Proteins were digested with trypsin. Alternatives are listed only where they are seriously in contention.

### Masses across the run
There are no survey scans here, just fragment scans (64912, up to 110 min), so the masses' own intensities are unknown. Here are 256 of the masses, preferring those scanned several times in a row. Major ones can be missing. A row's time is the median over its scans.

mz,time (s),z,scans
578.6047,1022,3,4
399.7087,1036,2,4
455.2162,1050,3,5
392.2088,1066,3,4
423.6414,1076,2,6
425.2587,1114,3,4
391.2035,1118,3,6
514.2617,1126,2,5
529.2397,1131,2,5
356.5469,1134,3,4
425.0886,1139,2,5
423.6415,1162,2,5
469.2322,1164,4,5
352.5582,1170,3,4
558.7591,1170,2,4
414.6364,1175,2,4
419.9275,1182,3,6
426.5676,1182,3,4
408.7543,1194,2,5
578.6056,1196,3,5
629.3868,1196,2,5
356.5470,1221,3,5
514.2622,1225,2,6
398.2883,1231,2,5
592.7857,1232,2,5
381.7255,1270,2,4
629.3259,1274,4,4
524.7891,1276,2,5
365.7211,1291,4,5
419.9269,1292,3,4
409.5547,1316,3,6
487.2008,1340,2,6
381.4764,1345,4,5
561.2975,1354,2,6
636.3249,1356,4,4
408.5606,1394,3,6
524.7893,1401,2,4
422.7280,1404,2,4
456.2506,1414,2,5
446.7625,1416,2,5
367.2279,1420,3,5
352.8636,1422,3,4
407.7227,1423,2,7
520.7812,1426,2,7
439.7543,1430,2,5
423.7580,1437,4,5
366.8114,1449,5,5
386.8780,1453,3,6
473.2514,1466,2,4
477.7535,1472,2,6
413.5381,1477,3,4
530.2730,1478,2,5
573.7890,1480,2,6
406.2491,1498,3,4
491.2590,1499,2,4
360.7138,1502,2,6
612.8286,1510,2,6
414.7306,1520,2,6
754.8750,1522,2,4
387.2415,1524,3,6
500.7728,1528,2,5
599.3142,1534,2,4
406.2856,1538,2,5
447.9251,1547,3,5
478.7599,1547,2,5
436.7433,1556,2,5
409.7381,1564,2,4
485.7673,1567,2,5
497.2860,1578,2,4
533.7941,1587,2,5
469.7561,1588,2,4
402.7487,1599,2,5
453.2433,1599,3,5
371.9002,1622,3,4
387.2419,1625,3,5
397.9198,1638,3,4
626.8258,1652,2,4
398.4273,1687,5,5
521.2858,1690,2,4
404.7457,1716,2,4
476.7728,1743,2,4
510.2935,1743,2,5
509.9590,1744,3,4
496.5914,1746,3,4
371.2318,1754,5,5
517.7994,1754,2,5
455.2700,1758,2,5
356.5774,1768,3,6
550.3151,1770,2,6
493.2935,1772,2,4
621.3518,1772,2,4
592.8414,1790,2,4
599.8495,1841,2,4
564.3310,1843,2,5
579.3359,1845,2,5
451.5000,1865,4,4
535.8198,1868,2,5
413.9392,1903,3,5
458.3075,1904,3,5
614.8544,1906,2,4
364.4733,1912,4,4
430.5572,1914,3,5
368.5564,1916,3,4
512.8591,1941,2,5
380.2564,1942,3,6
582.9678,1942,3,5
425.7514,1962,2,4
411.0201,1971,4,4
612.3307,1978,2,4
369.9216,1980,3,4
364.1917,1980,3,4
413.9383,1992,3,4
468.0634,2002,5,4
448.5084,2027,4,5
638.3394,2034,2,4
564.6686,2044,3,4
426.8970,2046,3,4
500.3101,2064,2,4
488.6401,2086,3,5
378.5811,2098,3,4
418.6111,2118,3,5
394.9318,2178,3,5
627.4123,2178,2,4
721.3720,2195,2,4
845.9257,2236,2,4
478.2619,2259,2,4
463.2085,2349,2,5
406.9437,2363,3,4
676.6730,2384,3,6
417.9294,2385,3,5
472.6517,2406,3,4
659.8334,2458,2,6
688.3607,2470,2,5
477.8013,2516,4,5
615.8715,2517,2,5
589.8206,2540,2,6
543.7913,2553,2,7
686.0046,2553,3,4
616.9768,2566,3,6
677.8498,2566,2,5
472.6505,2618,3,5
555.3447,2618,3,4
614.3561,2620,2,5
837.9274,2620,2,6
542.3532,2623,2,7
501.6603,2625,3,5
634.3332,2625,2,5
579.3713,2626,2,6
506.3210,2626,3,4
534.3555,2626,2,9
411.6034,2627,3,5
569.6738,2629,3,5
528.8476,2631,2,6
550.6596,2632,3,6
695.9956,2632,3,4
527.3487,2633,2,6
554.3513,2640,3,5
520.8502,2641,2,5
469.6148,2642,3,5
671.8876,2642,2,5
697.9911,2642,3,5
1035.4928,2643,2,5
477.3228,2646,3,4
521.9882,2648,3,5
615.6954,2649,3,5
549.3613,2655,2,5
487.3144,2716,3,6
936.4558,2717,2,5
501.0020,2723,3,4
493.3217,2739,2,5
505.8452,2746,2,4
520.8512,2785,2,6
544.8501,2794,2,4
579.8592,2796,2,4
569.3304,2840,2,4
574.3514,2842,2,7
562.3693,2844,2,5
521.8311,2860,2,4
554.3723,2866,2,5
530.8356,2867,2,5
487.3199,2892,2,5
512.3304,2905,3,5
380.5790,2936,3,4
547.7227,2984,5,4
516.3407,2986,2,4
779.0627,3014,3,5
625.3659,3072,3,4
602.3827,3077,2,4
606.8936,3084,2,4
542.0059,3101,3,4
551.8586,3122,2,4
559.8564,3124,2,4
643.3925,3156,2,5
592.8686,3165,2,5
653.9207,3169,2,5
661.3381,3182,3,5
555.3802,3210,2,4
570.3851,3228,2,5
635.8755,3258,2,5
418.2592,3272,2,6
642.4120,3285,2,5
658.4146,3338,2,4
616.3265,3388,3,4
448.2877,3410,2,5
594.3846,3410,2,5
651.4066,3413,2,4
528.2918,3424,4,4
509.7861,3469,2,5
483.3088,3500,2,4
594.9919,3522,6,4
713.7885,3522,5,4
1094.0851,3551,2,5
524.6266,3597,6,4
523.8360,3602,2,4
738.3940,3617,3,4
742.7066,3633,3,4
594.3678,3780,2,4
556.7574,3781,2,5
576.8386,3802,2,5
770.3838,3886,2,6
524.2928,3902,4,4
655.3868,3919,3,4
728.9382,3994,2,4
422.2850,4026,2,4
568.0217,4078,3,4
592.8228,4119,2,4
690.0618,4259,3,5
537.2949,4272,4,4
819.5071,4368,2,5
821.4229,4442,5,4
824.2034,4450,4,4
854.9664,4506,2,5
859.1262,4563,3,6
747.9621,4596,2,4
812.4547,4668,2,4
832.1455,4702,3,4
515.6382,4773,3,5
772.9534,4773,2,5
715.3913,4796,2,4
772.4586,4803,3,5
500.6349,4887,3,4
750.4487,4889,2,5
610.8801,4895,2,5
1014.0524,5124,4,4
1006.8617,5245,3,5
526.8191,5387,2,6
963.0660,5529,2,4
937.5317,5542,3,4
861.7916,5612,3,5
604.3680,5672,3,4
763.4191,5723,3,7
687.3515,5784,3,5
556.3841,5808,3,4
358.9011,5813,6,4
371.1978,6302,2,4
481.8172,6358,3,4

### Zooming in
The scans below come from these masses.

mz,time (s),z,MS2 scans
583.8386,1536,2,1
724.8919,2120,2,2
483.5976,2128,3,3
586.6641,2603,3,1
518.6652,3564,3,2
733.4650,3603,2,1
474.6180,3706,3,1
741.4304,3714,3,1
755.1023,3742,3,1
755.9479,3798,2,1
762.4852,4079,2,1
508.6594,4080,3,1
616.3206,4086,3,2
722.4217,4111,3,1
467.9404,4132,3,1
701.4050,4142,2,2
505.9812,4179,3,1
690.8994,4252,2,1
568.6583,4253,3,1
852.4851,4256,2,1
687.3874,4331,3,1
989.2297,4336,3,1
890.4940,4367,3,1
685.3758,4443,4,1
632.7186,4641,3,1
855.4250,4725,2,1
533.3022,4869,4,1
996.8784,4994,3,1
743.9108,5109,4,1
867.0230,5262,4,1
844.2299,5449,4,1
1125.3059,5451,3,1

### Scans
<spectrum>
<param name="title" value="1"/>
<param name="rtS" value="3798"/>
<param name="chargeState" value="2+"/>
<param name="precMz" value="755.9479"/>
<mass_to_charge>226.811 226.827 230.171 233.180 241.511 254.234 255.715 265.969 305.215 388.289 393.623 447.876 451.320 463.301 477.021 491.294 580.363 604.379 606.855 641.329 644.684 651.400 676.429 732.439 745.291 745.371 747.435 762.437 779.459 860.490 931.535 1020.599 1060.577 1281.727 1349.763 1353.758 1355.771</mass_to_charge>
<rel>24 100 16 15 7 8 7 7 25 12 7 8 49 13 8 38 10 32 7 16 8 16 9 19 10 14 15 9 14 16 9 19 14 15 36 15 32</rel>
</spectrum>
Best hit: (+304.21)-WLQQAEK(+304.21)
Confidence: 99%
Runners-up: n/a
Identified fragments: 451.320 y(1), 580.363 y(2), 651.400 y(3), 779.459 y(4), 1020.599 y(6), 491.294 b(1), 604.379 b(2), 732.439 b(3), 860.490 b(4), 931.535 b(5), 1060.577 b(6), 762.437 y(4)-NH3, 463.301 a(1), 747.435 precursor-NH3++, 305.215 tag ion

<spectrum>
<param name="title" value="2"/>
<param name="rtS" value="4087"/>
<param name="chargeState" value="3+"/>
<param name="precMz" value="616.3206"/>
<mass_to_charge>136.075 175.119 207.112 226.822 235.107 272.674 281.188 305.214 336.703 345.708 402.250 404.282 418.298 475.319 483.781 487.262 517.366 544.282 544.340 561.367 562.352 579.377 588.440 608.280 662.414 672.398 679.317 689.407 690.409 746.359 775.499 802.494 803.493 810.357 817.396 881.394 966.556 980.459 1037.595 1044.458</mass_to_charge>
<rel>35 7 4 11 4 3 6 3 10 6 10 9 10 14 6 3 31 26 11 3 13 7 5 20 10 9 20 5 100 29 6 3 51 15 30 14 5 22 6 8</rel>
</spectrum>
Best hit: (+304.21)-LGSQIYAMAGM(+15.99)QTR
Confidence: 99%
Runners-up: n/a
Identified fragments: 175.119 y(1), 608.280 y(5), 679.317 y(6), 810.357 y(7), 881.394 y(8), 1044.458 y(9), 418.298 b(1), 475.319 b(2), 562.352 b(3), 690.409 b(4), 803.493 b(5), 966.556 b(6), 1037.595 b(7), 487.262 y(4)-CH4SO, 544.282 y(5)-CH4SO, 746.359 y(7)-CH4SO, 817.396 y(8)-CH4SO, 980.459 y(9)-CH4SO, 544.340 b(3)-H2O, 672.398 b(4)-H2O, 662.414 a(4), 775.499 a(5), 207.112 internal-YA-CO, 235.107 internal-YA, 136.075 imm. Y, 305.214 tag ion

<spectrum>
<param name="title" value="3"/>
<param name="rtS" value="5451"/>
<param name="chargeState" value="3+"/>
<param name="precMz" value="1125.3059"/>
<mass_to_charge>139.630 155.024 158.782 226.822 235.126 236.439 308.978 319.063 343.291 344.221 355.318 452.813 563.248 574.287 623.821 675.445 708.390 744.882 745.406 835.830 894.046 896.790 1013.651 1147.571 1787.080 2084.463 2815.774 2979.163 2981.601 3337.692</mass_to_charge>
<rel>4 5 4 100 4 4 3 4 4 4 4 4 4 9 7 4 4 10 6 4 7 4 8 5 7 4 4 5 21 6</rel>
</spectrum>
Best hit: (+304.21)-FTHAVGDDVIEVPK(+304.21)EDAPALLLFLR
Confidence: 60%
Runners-up: n/a
Identified fragments: 1013.651 y(9), 1787.080 y(13), 894.046 y(13)++, 1147.571 b(8), 574.287 b(8)++, 623.821 b(9)++, 744.882 b(11)++

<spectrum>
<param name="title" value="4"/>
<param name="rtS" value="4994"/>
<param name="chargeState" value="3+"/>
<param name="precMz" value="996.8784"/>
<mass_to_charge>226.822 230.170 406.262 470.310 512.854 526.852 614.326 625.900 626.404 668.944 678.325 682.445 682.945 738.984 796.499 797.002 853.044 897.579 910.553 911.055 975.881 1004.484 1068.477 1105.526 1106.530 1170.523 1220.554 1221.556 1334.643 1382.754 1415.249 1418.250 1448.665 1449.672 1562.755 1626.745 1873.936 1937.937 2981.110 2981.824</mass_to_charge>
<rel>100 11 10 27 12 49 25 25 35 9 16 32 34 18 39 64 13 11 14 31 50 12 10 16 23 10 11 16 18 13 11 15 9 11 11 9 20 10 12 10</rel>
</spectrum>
Best hit: (+304.21)-TTK(+304.21)LPTIIDIDTGFGEPM(+15.99)SATR
Confidence: 99%
Runners-up: n/a
Identified fragments: 678.325 y(6), 1068.477 y(10), 406.262 b(1), 470.310 b(3)++, 526.852 b(4)++, 625.900 b(6)++, 682.445 b(7)++, 738.984 b(8)++, 796.499 b(9)++, 853.044 b(10)++, 910.553 b(11)++, 614.326 y(6)-CH4SO, 1004.484 y(10)-CH4SO, 1105.526 y(11)-CH4SO, 1220.554 y(12)-CH4SO, 1448.665 y(14)-CH4SO, 626.404 b(6)++ M+1, 682.945 b(7)++ M+1, 797.002 b(9)++ M+1, 1106.530 y(11)-CH4SO M+1, 1221.556 y(12)-CH4SO M+1, 1449.672 y(14)-CH4SO M+1

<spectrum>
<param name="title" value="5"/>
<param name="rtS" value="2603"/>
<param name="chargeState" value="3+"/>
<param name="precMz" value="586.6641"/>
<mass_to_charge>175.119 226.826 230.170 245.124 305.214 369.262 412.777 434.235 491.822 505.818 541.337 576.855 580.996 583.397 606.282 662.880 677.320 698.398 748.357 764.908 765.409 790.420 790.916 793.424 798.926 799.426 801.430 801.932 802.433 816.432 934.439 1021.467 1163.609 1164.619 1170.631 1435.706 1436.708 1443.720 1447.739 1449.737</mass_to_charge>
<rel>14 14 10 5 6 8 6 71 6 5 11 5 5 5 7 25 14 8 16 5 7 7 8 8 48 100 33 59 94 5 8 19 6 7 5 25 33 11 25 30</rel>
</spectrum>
Best hit: (+304.21)-K(+304.21)SWAAGDATSR
Confidence: 99%
Runners-up: n/a
Identified fragments: 175.119 y(1), 434.235 y(4), 606.282 y(6), 677.320 y(7), 748.357 y(8), 934.439 y(9), 1021.467 y(10), 369.262 b(1)++, 412.777 b(2)++, 505.818 b(3)++, 541.337 b(4)++, 576.855 b(5)++, 662.880 b(7)++, 698.398 b(8)++, 245.124 y(2)-NH3, 305.214 tag ion

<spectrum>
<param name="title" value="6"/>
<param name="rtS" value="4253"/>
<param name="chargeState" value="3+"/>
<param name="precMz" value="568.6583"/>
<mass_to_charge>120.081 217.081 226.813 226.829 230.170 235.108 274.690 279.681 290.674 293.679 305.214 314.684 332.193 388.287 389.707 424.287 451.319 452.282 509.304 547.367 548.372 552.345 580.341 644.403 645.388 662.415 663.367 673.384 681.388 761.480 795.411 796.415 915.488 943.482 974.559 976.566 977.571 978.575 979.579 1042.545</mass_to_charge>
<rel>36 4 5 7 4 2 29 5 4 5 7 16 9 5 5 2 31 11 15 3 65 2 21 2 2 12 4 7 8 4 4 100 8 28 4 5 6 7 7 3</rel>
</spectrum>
Best hit: (+304.21)-FGATDFVNPK(+304.21)
Confidence: 99%
Runners-up: n/a
Identified fragments: 451.319 y(1), 548.372 y(2), 274.690 y(2)++, 662.415 y(3), 761.480 y(4), 452.282 b(1), 509.304 b(2), 580.341 b(3), 681.388 b(4), 796.415 b(5), 943.482 b(6), 1042.545 b(7), 644.403 y(3)-H2O, 645.388 y(3)-NH3, 424.287 a(1), 552.345 a(3), 915.488 a(6), 217.081 internal-TD, 120.081 imm. F, 305.214 tag ion

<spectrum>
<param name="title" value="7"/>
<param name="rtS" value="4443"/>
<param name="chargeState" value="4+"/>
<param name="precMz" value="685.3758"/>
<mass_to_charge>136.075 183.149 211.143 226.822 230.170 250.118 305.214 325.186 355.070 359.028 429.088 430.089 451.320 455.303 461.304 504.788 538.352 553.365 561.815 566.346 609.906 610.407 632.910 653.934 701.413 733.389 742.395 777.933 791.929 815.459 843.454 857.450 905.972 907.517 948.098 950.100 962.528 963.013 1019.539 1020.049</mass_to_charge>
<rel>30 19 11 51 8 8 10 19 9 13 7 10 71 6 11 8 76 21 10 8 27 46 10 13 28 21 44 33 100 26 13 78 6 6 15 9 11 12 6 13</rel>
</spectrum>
Best hit: (+304.21)-GVYQVDRYPTVMPLNYSK(+304.21)
Confidence: 99%
Runners-up: n/a
Identified fragments: 451.320 y(1), 538.352 y(2), 701.413 y(3), 815.459 y(4), 461.304 b(2), 561.815 b(7)++, 742.395 b(10)++, 791.929 b(11)++, 857.450 b(12)++, 905.972 b(13)++, 1019.539 b(15)++, 504.788 y(6)-NH3++, 733.389 b(10)-H2O++, 183.149 internal-PL-CO, 211.143 internal-PL, 325.186 internal-PLN, 136.075 imm. Y, 305.214 tag ion, 1020.049 b(15)++ M+1

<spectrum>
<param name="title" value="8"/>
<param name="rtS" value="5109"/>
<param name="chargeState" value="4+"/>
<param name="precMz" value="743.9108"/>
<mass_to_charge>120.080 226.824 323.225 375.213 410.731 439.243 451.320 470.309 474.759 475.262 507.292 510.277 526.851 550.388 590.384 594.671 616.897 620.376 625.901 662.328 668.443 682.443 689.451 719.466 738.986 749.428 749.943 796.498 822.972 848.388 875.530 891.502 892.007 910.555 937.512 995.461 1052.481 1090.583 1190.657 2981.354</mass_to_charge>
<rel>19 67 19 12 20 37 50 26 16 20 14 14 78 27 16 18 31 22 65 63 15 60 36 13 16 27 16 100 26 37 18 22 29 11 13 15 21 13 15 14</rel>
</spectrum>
Relative to scan 4, this peptide measures about 16.00 Da lighter. The peaks in common include that scan's b(3)++, b(4)++, b(6)++, b(7)++, b(8)++, b(9)++ and b(11)++. Shifted by that mass: scan 4's y(6) to 662.328, y(10) to 1052.481.
Best hit: (+304.21)-TTK(+304.21)LPTIIDIDTGFGEPMSATR
Confidence: 99%
Runners-up: n/a
Identified fragments: 662.328 y(6), 848.388 y(8), 995.461 y(9), 1052.481 y(10), 470.309 b(3)++, 526.851 b(4)++, 625.901 b(6)++, 682.443 b(7)++, 738.986 b(8)++, 796.498 b(9)++, 910.555 b(11)++, 616.897 b(6)-H2O++, 120.080 imm. F

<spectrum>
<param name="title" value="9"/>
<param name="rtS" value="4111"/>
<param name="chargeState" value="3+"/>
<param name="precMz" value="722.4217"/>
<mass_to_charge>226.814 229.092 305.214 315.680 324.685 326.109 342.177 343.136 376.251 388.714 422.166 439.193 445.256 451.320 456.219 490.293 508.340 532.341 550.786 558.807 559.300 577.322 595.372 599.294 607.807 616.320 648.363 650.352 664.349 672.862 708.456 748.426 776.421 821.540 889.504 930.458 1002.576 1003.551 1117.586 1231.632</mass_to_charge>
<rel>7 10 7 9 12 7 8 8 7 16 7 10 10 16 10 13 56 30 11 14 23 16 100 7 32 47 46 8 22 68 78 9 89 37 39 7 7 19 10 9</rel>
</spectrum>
Best hit: (+304.21)-ANSAQLNNNLLLSGK(+304.21)
Confidence: 99%
Runners-up: n/a
Identified fragments: 451.320 y(1), 508.340 y(2), 595.372 y(3), 708.456 y(4), 821.540 y(5), 376.251 b(1), 490.293 b(2), 577.322 b(3), 648.363 b(4), 776.421 b(5), 889.504 b(6), 1003.551 b(7), 1117.586 b(8), 1231.632 b(9), 748.426 a(5), 229.092 internal-NN, 342.177 internal-LNN, 343.136 internal-NNN, 456.219 internal-LNNN, 305.214 tag ion

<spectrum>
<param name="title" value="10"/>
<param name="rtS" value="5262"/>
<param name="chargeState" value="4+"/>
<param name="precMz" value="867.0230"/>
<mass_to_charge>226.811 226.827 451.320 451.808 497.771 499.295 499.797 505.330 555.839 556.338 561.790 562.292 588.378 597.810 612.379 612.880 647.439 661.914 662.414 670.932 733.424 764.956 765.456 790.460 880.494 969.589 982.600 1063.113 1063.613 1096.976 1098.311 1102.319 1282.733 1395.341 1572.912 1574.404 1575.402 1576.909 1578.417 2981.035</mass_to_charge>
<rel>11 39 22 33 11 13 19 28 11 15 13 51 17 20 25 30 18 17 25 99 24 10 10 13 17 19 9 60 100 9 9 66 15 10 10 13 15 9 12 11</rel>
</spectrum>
Best hit: (+304.21)-SEGVIVEQIIRPTGLIDPIVEVRPVK(+304.21)
Confidence: 60%
Runners-up: n/a
Identified fragments: 451.320 y(1), 647.439 y(3), 451.808 y(5)++, 670.932 y(9)++, 790.460 b(5), 764.956 b(11)++, 1063.113 b(17)++, 662.414 y(9)-NH3++, 765.456 b(11)++ M+1, 1063.613 b(17)++ M+1

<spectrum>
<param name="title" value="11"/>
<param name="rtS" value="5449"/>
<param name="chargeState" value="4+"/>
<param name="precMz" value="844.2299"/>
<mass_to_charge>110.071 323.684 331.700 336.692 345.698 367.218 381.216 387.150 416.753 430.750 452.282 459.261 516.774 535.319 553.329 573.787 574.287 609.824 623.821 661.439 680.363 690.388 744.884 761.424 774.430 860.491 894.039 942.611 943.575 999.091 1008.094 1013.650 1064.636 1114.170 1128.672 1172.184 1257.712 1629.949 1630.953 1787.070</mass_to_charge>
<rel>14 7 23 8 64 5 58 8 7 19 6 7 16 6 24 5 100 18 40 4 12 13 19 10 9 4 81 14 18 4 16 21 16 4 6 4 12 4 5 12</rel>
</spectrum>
Best hit: (+304.21)-FTHAVGDDVIEVPK(+304.21)EDAPALLLFLR
Confidence: 99%
Runners-up: n/a
Identified fragments: 661.439 y(5), 942.611 y(8), 1013.650 y(9), 1128.672 y(10), 1257.712 y(11), 1787.070 y(13), 894.039 y(13)++, 943.575 y(14)++, 1008.094 y(15)++, 1064.636 y(16)++, 1114.170 y(17)++, 452.282 b(1), 553.329 b(2), 690.388 b(3), 345.698 b(3)++, 761.424 b(4), 381.216 b(4)++, 860.491 b(5), 430.750 b(5)++, 459.261 b(6)++, 516.774 b(7)++, 574.287 b(8)++, 623.821 b(9)++, 680.363 b(10)++, 744.884 b(11)++, 999.091 y(15)-H2O++, 535.319 b(2)-H2O, 336.692 b(3)-H2O++, 387.150 internal-VGDD, 774.430 internal-PK(+304.21)ED, 110.071 imm. H

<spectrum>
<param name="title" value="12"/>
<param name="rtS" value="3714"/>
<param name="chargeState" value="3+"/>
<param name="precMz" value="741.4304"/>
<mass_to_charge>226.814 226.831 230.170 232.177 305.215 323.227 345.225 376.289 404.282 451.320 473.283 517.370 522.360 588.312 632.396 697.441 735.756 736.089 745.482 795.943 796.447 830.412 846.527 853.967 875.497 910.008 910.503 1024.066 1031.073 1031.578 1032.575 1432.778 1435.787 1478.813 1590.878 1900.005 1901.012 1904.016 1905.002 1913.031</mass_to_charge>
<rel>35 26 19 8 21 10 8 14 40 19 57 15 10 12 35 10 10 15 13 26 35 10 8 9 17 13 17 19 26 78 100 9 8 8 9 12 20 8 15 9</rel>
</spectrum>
Best hit: (+304.21)-VIDLTNK(+304.21)NQDQLGR
Confidence: 99%
Runners-up: n/a
Identified fragments: 345.225 y(3), 473.283 y(4), 588.312 y(5), 830.412 y(7), 1590.878 y(11), 795.943 y(11)++, 910.008 y(13)++, 404.282 b(1), 517.370 b(2), 632.396 b(3), 745.482 b(4), 846.527 b(5), 875.497 b(10)++, 376.289 a(1), 735.756 precursor-NH3+++, 305.215 tag ion, 736.089 precursor-NH3+++ M+1, 796.447 y(11)++ M+1, 910.503 y(13)++ M+1

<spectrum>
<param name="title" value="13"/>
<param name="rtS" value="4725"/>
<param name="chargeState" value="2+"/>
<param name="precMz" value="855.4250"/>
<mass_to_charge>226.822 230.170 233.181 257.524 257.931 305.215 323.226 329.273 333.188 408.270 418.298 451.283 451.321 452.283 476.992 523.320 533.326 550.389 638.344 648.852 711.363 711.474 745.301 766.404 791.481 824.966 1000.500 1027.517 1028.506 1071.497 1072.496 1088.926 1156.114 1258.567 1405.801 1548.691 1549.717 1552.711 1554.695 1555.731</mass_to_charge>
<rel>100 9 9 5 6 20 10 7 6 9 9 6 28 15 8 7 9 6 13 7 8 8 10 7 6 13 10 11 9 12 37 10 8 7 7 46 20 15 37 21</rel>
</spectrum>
Best hit: (+304.21)-FADFNAGWYASR as its M+1 isotope
Confidence: 80%
Runners-up: n/a
Identified fragments: 333.188 y(3), 1071.497 y(9), 452.283 b(1), 523.320 b(2), 638.344 b(3), 1027.517 b(7), 305.215 tag ion, 1072.496 y(9) M+1

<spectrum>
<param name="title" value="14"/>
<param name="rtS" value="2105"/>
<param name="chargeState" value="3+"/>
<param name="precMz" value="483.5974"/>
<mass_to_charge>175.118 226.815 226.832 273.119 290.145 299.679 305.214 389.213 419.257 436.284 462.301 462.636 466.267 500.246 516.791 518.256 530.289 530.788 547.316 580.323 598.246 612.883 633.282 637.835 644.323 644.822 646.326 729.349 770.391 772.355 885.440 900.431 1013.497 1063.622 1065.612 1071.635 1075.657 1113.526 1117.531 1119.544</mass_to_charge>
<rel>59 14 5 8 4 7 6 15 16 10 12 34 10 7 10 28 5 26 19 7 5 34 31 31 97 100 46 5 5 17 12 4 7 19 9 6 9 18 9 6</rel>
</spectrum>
Best hit: (+304.21)-NQLRDEVDR
Confidence: 99%
Runners-up: n/a
Identified fragments: 175.118 y(1), 290.145 y(2), 389.213 y(3), 518.256 y(4), 633.282 y(5), 419.257 b(1), 547.316 b(2), 466.267 b(5)++, 530.788 b(6)++, 580.323 b(7)++, 637.835 b(8)++, 273.119 y(2)-NH3, 500.246 y(4)-H2O, 772.355 y(6)-NH3, 885.440 y(7)-NH3, 1013.497 y(8)-NH3, 530.289 b(2)-NH3, 305.214 tag ion

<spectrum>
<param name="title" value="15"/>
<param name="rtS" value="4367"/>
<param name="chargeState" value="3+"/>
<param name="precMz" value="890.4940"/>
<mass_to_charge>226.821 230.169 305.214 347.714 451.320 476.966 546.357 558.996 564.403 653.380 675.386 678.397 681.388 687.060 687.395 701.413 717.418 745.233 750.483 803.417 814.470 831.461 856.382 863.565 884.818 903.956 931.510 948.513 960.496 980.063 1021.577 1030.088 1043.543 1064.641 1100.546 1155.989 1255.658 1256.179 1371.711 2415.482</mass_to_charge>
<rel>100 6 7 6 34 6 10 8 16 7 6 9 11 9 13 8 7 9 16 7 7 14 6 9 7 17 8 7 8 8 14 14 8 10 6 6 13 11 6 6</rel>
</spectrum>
Best hit: (+304.21)-GLAGNGGPDGITGPHSNIWLK(+304.21)
Confidence: 99%
Runners-up: n/a
Identified fragments: 451.320 y(1), 564.403 y(2), 750.483 y(3), 863.565 y(4), 1064.641 y(6), 678.397 y(9)++, 948.513 y(15)++, 546.357 b(3), 717.418 b(5), 831.461 b(7), 1043.543 b(9), 1371.711 b(13), 803.417 b(15)++, 903.956 b(17)++, 960.496 b(18)++, 884.818 precursor-NH3+++, 305.214 tag ion

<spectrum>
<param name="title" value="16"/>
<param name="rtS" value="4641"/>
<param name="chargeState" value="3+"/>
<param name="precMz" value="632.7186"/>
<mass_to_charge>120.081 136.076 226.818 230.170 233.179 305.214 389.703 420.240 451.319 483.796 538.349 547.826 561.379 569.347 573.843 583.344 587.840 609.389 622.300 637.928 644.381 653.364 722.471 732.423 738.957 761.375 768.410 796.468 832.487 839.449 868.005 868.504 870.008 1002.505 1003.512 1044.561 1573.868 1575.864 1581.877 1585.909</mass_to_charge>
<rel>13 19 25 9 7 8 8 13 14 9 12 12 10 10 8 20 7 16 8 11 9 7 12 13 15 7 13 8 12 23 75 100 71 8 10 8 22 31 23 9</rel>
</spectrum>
Best hit: (+304.21)-DSDRILGILASK(+304.21)
Confidence: 99%
Runners-up: n/a
Identified fragments: 451.319 y(1), 538.349 y(2), 609.389 y(3), 722.471 y(4), 637.928 y(9)++, 738.957 y(11)++, 420.240 b(1), 622.300 b(3), 389.703 b(4)++, 587.840 b(8)++, 644.381 b(9)++, 761.375 b(4)-NH3, 1044.561 b(7)-NH3, 305.214 tag ion

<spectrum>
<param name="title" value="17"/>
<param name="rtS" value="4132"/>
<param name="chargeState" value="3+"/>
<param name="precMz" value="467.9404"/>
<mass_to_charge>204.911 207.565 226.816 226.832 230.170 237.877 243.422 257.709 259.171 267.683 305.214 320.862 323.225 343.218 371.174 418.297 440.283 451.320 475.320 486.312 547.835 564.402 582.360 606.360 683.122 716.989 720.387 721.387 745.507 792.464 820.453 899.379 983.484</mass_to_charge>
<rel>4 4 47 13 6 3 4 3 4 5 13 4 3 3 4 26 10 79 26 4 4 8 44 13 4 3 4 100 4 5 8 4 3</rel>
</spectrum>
Best hit: (+304.21)-LGMDVMK(+304.21)
Confidence: 80%
Runners-up: (+304.21)-IGMDVMK(+304.21), probability 15%
The I/L forms fit the peaks equally well.
Identified fragments (best match): 451.320 y(1), 582.360 y(2), 418.297 b(1), 475.320 b(2), 606.360 b(3), 721.387 b(4), 820.453 b(5), 792.464 a(5), 305.214 tag ion

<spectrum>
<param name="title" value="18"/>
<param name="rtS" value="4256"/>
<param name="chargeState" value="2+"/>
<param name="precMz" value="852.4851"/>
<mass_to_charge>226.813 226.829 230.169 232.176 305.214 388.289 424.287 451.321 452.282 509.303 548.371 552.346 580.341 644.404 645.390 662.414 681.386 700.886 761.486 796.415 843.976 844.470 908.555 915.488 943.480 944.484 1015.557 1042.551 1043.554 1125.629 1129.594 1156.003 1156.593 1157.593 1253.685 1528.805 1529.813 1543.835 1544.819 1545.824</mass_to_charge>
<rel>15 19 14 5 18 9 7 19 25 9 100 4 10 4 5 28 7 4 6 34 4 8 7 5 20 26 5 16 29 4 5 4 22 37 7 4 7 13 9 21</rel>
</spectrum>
The same neutral mass as scan 6, in a different charge state and at about the same time. The peaks in common include that scan's b(4), b(5), b(6), b(7), y(1), y(2), y(3) and y(4).
Best hit: (+304.21)-FGATDFVNPK(+304.21)
Confidence: 99%
Runners-up: n/a
Identified fragments: 451.321 y(1), 548.371 y(2), 662.414 y(3), 761.486 y(4), 908.555 y(5), 452.282 b(1), 509.303 b(2), 580.341 b(3), 681.386 b(4), 796.415 b(5), 943.480 b(6), 1042.551 b(7), 1156.593 b(8), 644.404 y(3)-H2O, 645.390 y(3)-NH3, 424.287 a(1), 552.346 a(3), 915.488 a(6), 843.976 precursor-NH3++, 305.214 tag ion

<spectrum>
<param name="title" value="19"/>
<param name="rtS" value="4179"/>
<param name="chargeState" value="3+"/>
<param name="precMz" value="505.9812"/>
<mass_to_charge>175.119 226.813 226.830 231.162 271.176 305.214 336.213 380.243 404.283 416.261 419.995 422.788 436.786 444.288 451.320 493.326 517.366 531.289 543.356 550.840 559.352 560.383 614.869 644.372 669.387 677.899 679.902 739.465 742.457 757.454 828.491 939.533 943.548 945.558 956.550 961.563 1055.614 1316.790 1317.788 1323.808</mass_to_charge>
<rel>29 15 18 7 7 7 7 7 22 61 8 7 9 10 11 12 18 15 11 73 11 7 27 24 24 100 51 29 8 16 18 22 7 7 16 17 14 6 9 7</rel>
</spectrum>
Best hit: (+304.21)-RVQALLDQLR
Confidence: 99%
Runners-up: n/a
Identified fragments: 175.119 y(1), 416.261 y(3), 531.289 y(4), 644.372 y(5), 757.454 y(6), 828.491 y(7), 956.550 y(8), 1055.614 y(9), 231.162 b(1)++, 560.383 b(2), 380.243 b(4)++, 436.786 b(5)++, 493.326 b(6)++, 550.840 b(7)++, 614.869 b(8)++, 271.176 y(2)-NH3, 939.533 y(8)-NH3, 543.356 b(2)-NH3, 336.213 b(3)-NH3++, 742.457 b(4)-NH3, 1323.808 b(9)-H2O, 305.214 tag ion

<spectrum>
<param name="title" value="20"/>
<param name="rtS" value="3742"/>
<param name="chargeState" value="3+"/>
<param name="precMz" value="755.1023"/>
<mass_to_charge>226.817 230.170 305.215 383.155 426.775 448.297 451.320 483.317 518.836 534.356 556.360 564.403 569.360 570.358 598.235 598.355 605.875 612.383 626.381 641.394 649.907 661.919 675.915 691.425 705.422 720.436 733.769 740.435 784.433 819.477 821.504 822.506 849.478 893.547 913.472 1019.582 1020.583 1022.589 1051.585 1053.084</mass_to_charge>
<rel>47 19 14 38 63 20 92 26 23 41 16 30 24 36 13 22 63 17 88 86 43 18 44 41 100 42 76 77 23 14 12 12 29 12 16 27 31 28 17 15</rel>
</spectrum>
Best hit: (+304.21)-K(+304.21)DIATNVEWM(+15.99)K(+304.21)
Confidence: 99%
Runners-up: n/a
Identified fragments: 451.320 y(1), 598.355 y(2), 784.433 y(3), 913.472 y(4), 426.775 b(2)++, 483.317 b(3)++, 518.836 b(4)++, 569.360 b(5)++, 626.381 b(6)++, 675.915 b(7)++, 740.435 b(8)++, 534.356 y(2)-CH4SO, 720.436 y(3)-CH4SO, 849.478 y(4)-CH4SO, 733.769 precursor-CH4SO+++, 305.215 tag ion

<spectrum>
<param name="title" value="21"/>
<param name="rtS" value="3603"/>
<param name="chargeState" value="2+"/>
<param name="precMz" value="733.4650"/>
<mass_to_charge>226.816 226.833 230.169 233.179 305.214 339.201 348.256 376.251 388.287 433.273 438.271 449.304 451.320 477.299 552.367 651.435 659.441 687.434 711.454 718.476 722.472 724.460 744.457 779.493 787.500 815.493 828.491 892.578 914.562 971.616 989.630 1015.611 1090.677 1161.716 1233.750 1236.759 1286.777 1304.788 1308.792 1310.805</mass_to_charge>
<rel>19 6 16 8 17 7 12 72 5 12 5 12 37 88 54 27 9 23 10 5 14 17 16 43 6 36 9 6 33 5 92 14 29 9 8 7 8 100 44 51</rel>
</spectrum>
Best hit: (+304.21)-ATPLGAVTK(+304.21)
Confidence: 99%
Runners-up: n/a
Identified fragments: 451.320 y(1), 552.367 y(2), 651.435 y(3), 722.472 y(4), 779.493 y(5), 892.578 y(6), 989.630 y(7), 1090.677 y(8), 376.251 b(1), 477.299 b(2), 687.434 b(4), 744.457 b(5), 815.493 b(6), 914.562 b(7), 1015.611 b(8), 971.616 y(7)-H2O, 348.256 a(1), 449.304 a(2), 659.441 a(4), 787.500 a(6), 724.460 precursor-H2O++, 339.201 internal-PLGA, 438.271 internal-PLGAV, 305.214 tag ion

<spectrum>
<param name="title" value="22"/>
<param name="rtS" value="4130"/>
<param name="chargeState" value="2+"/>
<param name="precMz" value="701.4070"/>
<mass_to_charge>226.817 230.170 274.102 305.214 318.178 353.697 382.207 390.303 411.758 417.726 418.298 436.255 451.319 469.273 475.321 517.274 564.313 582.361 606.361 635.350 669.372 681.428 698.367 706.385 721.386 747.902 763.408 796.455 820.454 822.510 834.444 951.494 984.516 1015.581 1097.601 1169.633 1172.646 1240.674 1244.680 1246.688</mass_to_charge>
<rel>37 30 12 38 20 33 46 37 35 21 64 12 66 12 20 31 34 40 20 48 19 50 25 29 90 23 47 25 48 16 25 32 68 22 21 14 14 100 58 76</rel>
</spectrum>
Best hit: (+304.21)-LGMDVMK(+304.21)
Confidence: 80%
Runners-up: (+304.21)-IGMDVMK(+304.21), probability 15%
The I/L forms fit the peaks equally well.
Identified fragments (best match): 451.319 y(1), 582.361 y(2), 681.428 y(3), 796.455 y(4), 984.516 y(6), 418.298 b(1), 475.321 b(2), 606.361 b(3), 721.386 b(4), 820.454 b(5), 951.494 b(6), 390.303 a(1), 305.214 tag ion

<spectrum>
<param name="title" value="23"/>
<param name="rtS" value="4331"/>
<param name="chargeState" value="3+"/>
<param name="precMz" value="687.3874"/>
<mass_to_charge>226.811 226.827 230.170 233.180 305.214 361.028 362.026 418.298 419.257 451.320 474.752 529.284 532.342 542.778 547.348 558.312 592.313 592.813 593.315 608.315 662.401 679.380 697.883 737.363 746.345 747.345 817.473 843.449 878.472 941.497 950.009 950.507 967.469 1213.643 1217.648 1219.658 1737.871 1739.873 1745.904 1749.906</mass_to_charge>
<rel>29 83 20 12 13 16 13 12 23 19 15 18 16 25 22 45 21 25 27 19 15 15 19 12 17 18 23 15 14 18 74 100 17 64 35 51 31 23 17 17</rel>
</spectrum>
Best hit: (+304.21)-NLK(+304.21)EMVEQGTFR
Confidence: 90%
Runners-up: n/a
Identified fragments: 608.315 y(5), 737.363 y(6), 967.469 y(8), 419.257 b(1), 532.342 b(2), 547.348 b(4)++, 662.401 b(6)++, 305.214 tag ion

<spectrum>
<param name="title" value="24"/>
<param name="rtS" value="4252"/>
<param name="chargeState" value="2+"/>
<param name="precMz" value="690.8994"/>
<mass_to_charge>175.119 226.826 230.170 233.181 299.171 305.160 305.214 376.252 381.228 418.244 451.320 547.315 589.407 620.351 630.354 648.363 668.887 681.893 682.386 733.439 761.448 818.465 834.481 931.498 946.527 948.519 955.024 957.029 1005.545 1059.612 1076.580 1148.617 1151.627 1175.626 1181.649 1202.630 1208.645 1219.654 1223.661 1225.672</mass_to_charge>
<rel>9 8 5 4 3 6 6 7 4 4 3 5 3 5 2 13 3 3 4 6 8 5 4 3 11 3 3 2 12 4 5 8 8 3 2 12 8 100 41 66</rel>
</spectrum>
Best hit: (+304.21)-AGNTIGQLFR
Confidence: 85%
Runners-up: (+304.21)-AGNTLGQLFR, probability 15%
The I/L forms fit the peaks equally well.
Identified fragments (best match): 175.119 y(1), 620.351 y(5), 733.439 y(6), 834.481 y(7), 948.519 y(8), 1005.545 y(9), 376.252 b(1), 547.315 b(3), 648.363 b(4), 761.448 b(5), 818.465 b(6), 946.527 b(7), 1059.612 b(8), 305.160 y(2)-NH3, 418.244 y(3)-NH3, 931.498 y(8)-NH3, 630.354 b(4)-H2O, 681.893 precursor-H2O++, 682.386 precursor-NH3++, 299.171 internal-IGQ, 305.214 tag ion

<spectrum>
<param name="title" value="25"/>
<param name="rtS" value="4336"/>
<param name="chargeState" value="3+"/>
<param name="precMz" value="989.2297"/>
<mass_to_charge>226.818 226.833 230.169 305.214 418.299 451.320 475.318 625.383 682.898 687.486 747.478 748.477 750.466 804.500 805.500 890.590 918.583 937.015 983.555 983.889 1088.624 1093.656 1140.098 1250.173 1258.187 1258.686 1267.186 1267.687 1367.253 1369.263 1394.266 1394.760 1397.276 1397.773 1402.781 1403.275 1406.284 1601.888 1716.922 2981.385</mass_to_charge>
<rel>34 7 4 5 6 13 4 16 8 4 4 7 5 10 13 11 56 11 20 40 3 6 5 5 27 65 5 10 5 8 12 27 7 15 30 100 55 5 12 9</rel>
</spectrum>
Best hit: (+304.21)-IIRPSANYVGPEDRPFVALDK(+304.21)
Confidence: 90%
Runners-up: n/a
Identified fragments: 451.320 y(1), 750.466 y(4), 1093.656 y(7), 625.383 y(8)++, 682.898 y(9)++, 1140.098 y(18)++, 418.299 b(1), 687.486 b(3), 1601.888 b(12), 1716.922 b(13), 937.015 b(14)++, 1258.187 b(20)++, 983.555 precursor-NH3+++, 305.214 tag ion, 983.889 precursor-NH3+++ M+1, 1258.686 b(20)++ M+1

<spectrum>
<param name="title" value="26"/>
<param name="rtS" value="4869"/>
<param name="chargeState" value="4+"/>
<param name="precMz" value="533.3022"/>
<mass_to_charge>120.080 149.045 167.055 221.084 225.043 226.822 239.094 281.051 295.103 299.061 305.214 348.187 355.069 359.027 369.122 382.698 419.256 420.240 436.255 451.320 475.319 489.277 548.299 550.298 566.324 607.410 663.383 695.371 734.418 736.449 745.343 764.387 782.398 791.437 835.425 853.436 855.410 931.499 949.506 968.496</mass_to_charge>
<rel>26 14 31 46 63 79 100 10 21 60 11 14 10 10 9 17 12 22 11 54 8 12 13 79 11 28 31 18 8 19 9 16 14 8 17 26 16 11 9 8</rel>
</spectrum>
Best hit: (+304.21)-MNIAGASFANIEGVK(+304.21)
Confidence: 99%
Runners-up: n/a
Identified fragments: 451.320 y(1), 607.410 y(3), 736.449 y(4), 436.255 b(1), 550.298 b(2), 663.383 b(3), 734.418 b(4), 791.437 b(5), 949.506 b(7), 931.499 b(7)-H2O, 120.080 imm. F, 305.214 tag ion

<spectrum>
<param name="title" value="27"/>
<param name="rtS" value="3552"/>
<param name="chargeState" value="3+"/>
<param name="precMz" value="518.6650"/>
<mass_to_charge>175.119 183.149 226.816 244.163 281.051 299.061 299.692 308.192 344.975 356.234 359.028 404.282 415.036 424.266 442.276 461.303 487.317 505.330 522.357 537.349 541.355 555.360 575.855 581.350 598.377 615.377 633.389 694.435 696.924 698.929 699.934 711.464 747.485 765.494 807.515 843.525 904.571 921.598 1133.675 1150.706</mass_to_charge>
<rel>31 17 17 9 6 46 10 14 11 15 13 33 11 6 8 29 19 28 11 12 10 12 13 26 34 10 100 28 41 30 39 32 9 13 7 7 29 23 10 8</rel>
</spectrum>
Best hit: (+304.21)-VTQPIIGPLRR
Confidence: 99%
Runners-up: n/a
Identified fragments: 175.119 y(1), 541.355 y(4), 598.377 y(5), 299.692 y(5)++, 711.464 y(6), 356.234 y(6)++, 921.598 y(8), 461.303 y(8)++, 1150.706 y(10), 575.855 y(10)++, 404.282 b(1), 505.330 b(2), 633.389 b(3), 843.525 b(5), 581.350 y(5)-NH3, 694.435 y(6)-NH3, 807.515 y(7)-NH3, 904.571 y(8)-NH3, 1133.675 y(10)-NH3, 487.317 b(2)-H2O, 615.377 b(3)-H2O, 424.266 internal-GPLR

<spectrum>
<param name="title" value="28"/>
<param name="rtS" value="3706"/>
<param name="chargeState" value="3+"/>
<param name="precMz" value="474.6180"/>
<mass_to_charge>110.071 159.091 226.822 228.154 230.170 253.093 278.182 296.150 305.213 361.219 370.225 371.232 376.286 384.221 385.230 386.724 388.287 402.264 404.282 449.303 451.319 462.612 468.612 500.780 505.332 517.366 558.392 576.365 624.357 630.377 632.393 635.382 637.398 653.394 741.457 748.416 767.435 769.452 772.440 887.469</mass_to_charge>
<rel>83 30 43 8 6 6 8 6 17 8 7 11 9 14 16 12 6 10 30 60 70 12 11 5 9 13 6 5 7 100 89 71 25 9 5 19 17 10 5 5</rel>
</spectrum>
Best hit: none found

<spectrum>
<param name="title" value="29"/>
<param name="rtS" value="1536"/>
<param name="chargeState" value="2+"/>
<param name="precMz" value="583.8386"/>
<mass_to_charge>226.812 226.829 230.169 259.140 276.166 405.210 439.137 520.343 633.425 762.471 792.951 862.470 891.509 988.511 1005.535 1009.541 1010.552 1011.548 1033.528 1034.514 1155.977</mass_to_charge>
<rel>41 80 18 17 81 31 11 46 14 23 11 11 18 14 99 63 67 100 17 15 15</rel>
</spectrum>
Best hit: SK(+304.21)IEETR
Confidence: 95%
Runners-up: n/a
Identified fragments: 276.166 y(2), 405.210 y(3), 520.343 b(2), 633.425 b(3), 762.471 b(4), 891.509 b(5), 259.140 y(2)-NH3

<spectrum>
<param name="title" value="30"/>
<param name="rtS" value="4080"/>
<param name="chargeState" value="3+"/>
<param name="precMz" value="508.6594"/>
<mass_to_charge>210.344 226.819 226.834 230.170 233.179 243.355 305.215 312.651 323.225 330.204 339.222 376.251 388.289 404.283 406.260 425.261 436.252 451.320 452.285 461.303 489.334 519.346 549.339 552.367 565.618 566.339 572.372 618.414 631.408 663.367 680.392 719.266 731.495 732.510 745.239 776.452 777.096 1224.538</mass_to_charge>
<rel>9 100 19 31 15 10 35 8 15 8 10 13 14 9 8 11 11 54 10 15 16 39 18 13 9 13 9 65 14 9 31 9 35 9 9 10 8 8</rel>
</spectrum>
Best hit: (+304.21)-TIVIINDK(+304.21)
Confidence: 99%
Runners-up: n/a
Identified fragments: 451.320 y(1), 566.339 y(2), 680.392 y(3), 406.260 b(1), 519.346 b(2), 618.414 b(3), 731.495 b(4), 663.367 y(3)-NH3, 776.452 y(4)-NH3, 305.215 tag ion

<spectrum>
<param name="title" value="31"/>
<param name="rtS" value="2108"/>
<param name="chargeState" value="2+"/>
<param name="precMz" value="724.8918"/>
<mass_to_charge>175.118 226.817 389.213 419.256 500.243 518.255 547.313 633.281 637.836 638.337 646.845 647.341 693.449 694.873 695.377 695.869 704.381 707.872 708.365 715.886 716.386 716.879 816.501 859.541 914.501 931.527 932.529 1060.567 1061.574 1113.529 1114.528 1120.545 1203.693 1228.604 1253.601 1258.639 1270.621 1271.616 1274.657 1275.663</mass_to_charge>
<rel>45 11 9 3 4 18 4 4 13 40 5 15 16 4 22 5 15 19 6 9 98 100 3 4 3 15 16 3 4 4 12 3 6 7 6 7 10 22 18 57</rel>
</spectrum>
The same neutral mass as scan 14, at another charge and at about the same time. Shared peaks include that scan's b(1), b(2), b(8)++, y(1), y(3), y(4) and y(5).
Best hit: (+304.21)-NQLRDEVDR
Confidence: 99%
Runners-up: n/a
Identified fragments: 175.118 y(1), 389.213 y(3), 518.255 y(4), 633.281 y(5), 419.256 b(1), 547.313 b(2), 816.501 b(4), 931.527 b(5), 1060.567 b(6), 1274.657 b(8), 637.836 b(8)++, 500.243 y(4)-H2O, 914.501 b(5)-NH3, 715.886 precursor-H2O++, 932.529 b(5) M+1

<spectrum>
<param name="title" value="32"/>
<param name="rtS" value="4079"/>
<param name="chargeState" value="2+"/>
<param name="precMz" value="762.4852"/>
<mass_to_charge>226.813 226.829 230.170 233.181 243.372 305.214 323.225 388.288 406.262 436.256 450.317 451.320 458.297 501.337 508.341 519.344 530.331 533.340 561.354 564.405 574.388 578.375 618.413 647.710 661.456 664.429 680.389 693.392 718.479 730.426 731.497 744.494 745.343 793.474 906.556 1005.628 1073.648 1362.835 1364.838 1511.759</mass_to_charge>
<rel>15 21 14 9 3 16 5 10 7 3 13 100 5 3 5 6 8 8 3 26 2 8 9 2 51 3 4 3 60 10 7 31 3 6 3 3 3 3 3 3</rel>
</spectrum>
The same neutral mass as scan 30, in a different charge state and at about the same time. Shared peaks include that scan's b(1), b(2), b(3), b(4), y(1) and y(3).
Best hit: (+304.21)-TIVIINDK(+304.21)
Confidence: 99%
Runners-up: n/a
Identified fragments: 451.320 y(1), 680.389 y(3), 793.474 y(4), 906.556 y(5), 1005.628 y(6), 406.262 b(1), 519.344 b(2), 618.413 b(3), 731.497 b(4), 1073.648 b(7), 501.337 b(2)-H2O, 305.214 tag ion

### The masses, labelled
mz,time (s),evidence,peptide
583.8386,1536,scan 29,SK(+304.21)IEETR
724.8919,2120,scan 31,(+304.21)-NQLRDEVDR
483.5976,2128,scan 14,(+304.21)-NQLRDEVDR
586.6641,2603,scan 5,(+304.21)-K(+304.21)SWAAGDATSR
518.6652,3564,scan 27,(+304.21)-VTQPIIGPLRR
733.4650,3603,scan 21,(+304.21)-ATPLGAVTK(+304.21)
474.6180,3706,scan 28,unlabelled
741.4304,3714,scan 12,(+304.21)-VIDLTNK(+304.21)NQDQLGR
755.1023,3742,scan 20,(+304.21)-K(+304.21)DIATNVEWM(+15.99)K(+304.21)
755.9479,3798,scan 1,(+304.21)-WLQQAEK(+304.21)
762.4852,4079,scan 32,(+304.21)-TIVIINDK(+304.21)
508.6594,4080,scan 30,(+304.21)-TIVIINDK(+304.21)
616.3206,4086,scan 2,(+304.21)-LGSQIYAMAGM(+15.99)QTR
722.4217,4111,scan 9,(+304.21)-ANSAQLNNNLLLSGK(+304.21)
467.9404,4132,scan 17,(+304.21)-LGMDVMK(+304.21) (I or L uncertain)
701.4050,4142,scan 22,(+304.21)-LGMDVMK(+304.21) (I or L uncertain)
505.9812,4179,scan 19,(+304.21)-RVQALLDQLR
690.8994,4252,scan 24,(+304.21)-AGNTIGQLFR
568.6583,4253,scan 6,(+304.21)-FGATDFVNPK(+304.21)
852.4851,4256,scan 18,(+304.21)-FGATDFVNPK(+304.21)
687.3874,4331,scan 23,(+304.21)-NLK(+304.21)EMVEQGTFR
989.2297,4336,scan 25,(+304.21)-IIRPSANYVGPEDRPFVALDK(+304.21)
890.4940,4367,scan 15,(+304.21)-GLAGNGGPDGITGPHSNIWLK(+304.21)
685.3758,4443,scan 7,(+304.21)-GVYQVDRYPTVMPLNYSK(+304.21)
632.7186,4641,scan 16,(+304.21)-DSDRILGILASK(+304.21)
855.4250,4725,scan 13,(+304.21)-FADFNAGWYASR as its M+1 isotope (uncertain)
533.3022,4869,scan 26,(+304.21)-MNIAGASFANIEGVK(+304.21)
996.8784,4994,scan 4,(+304.21)-TTK(+304.21)LPTIIDIDTGFGEPM(+15.99)SATR
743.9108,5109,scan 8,(+304.21)-TTK(+304.21)LPTIIDIDTGFGEPMSATR
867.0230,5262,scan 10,(+304.21)-SEGVIVEQIIRPTGLIDPIVEVRPVK(+304.21) (uncertain)
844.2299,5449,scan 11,(+304.21)-FTHAVGDDVIEVPK(+304.21)EDAPALLLFLR
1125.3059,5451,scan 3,(+304.21)-FTHAVGDDVIEVPK(+304.21)EDAPALLLFLR (uncertain)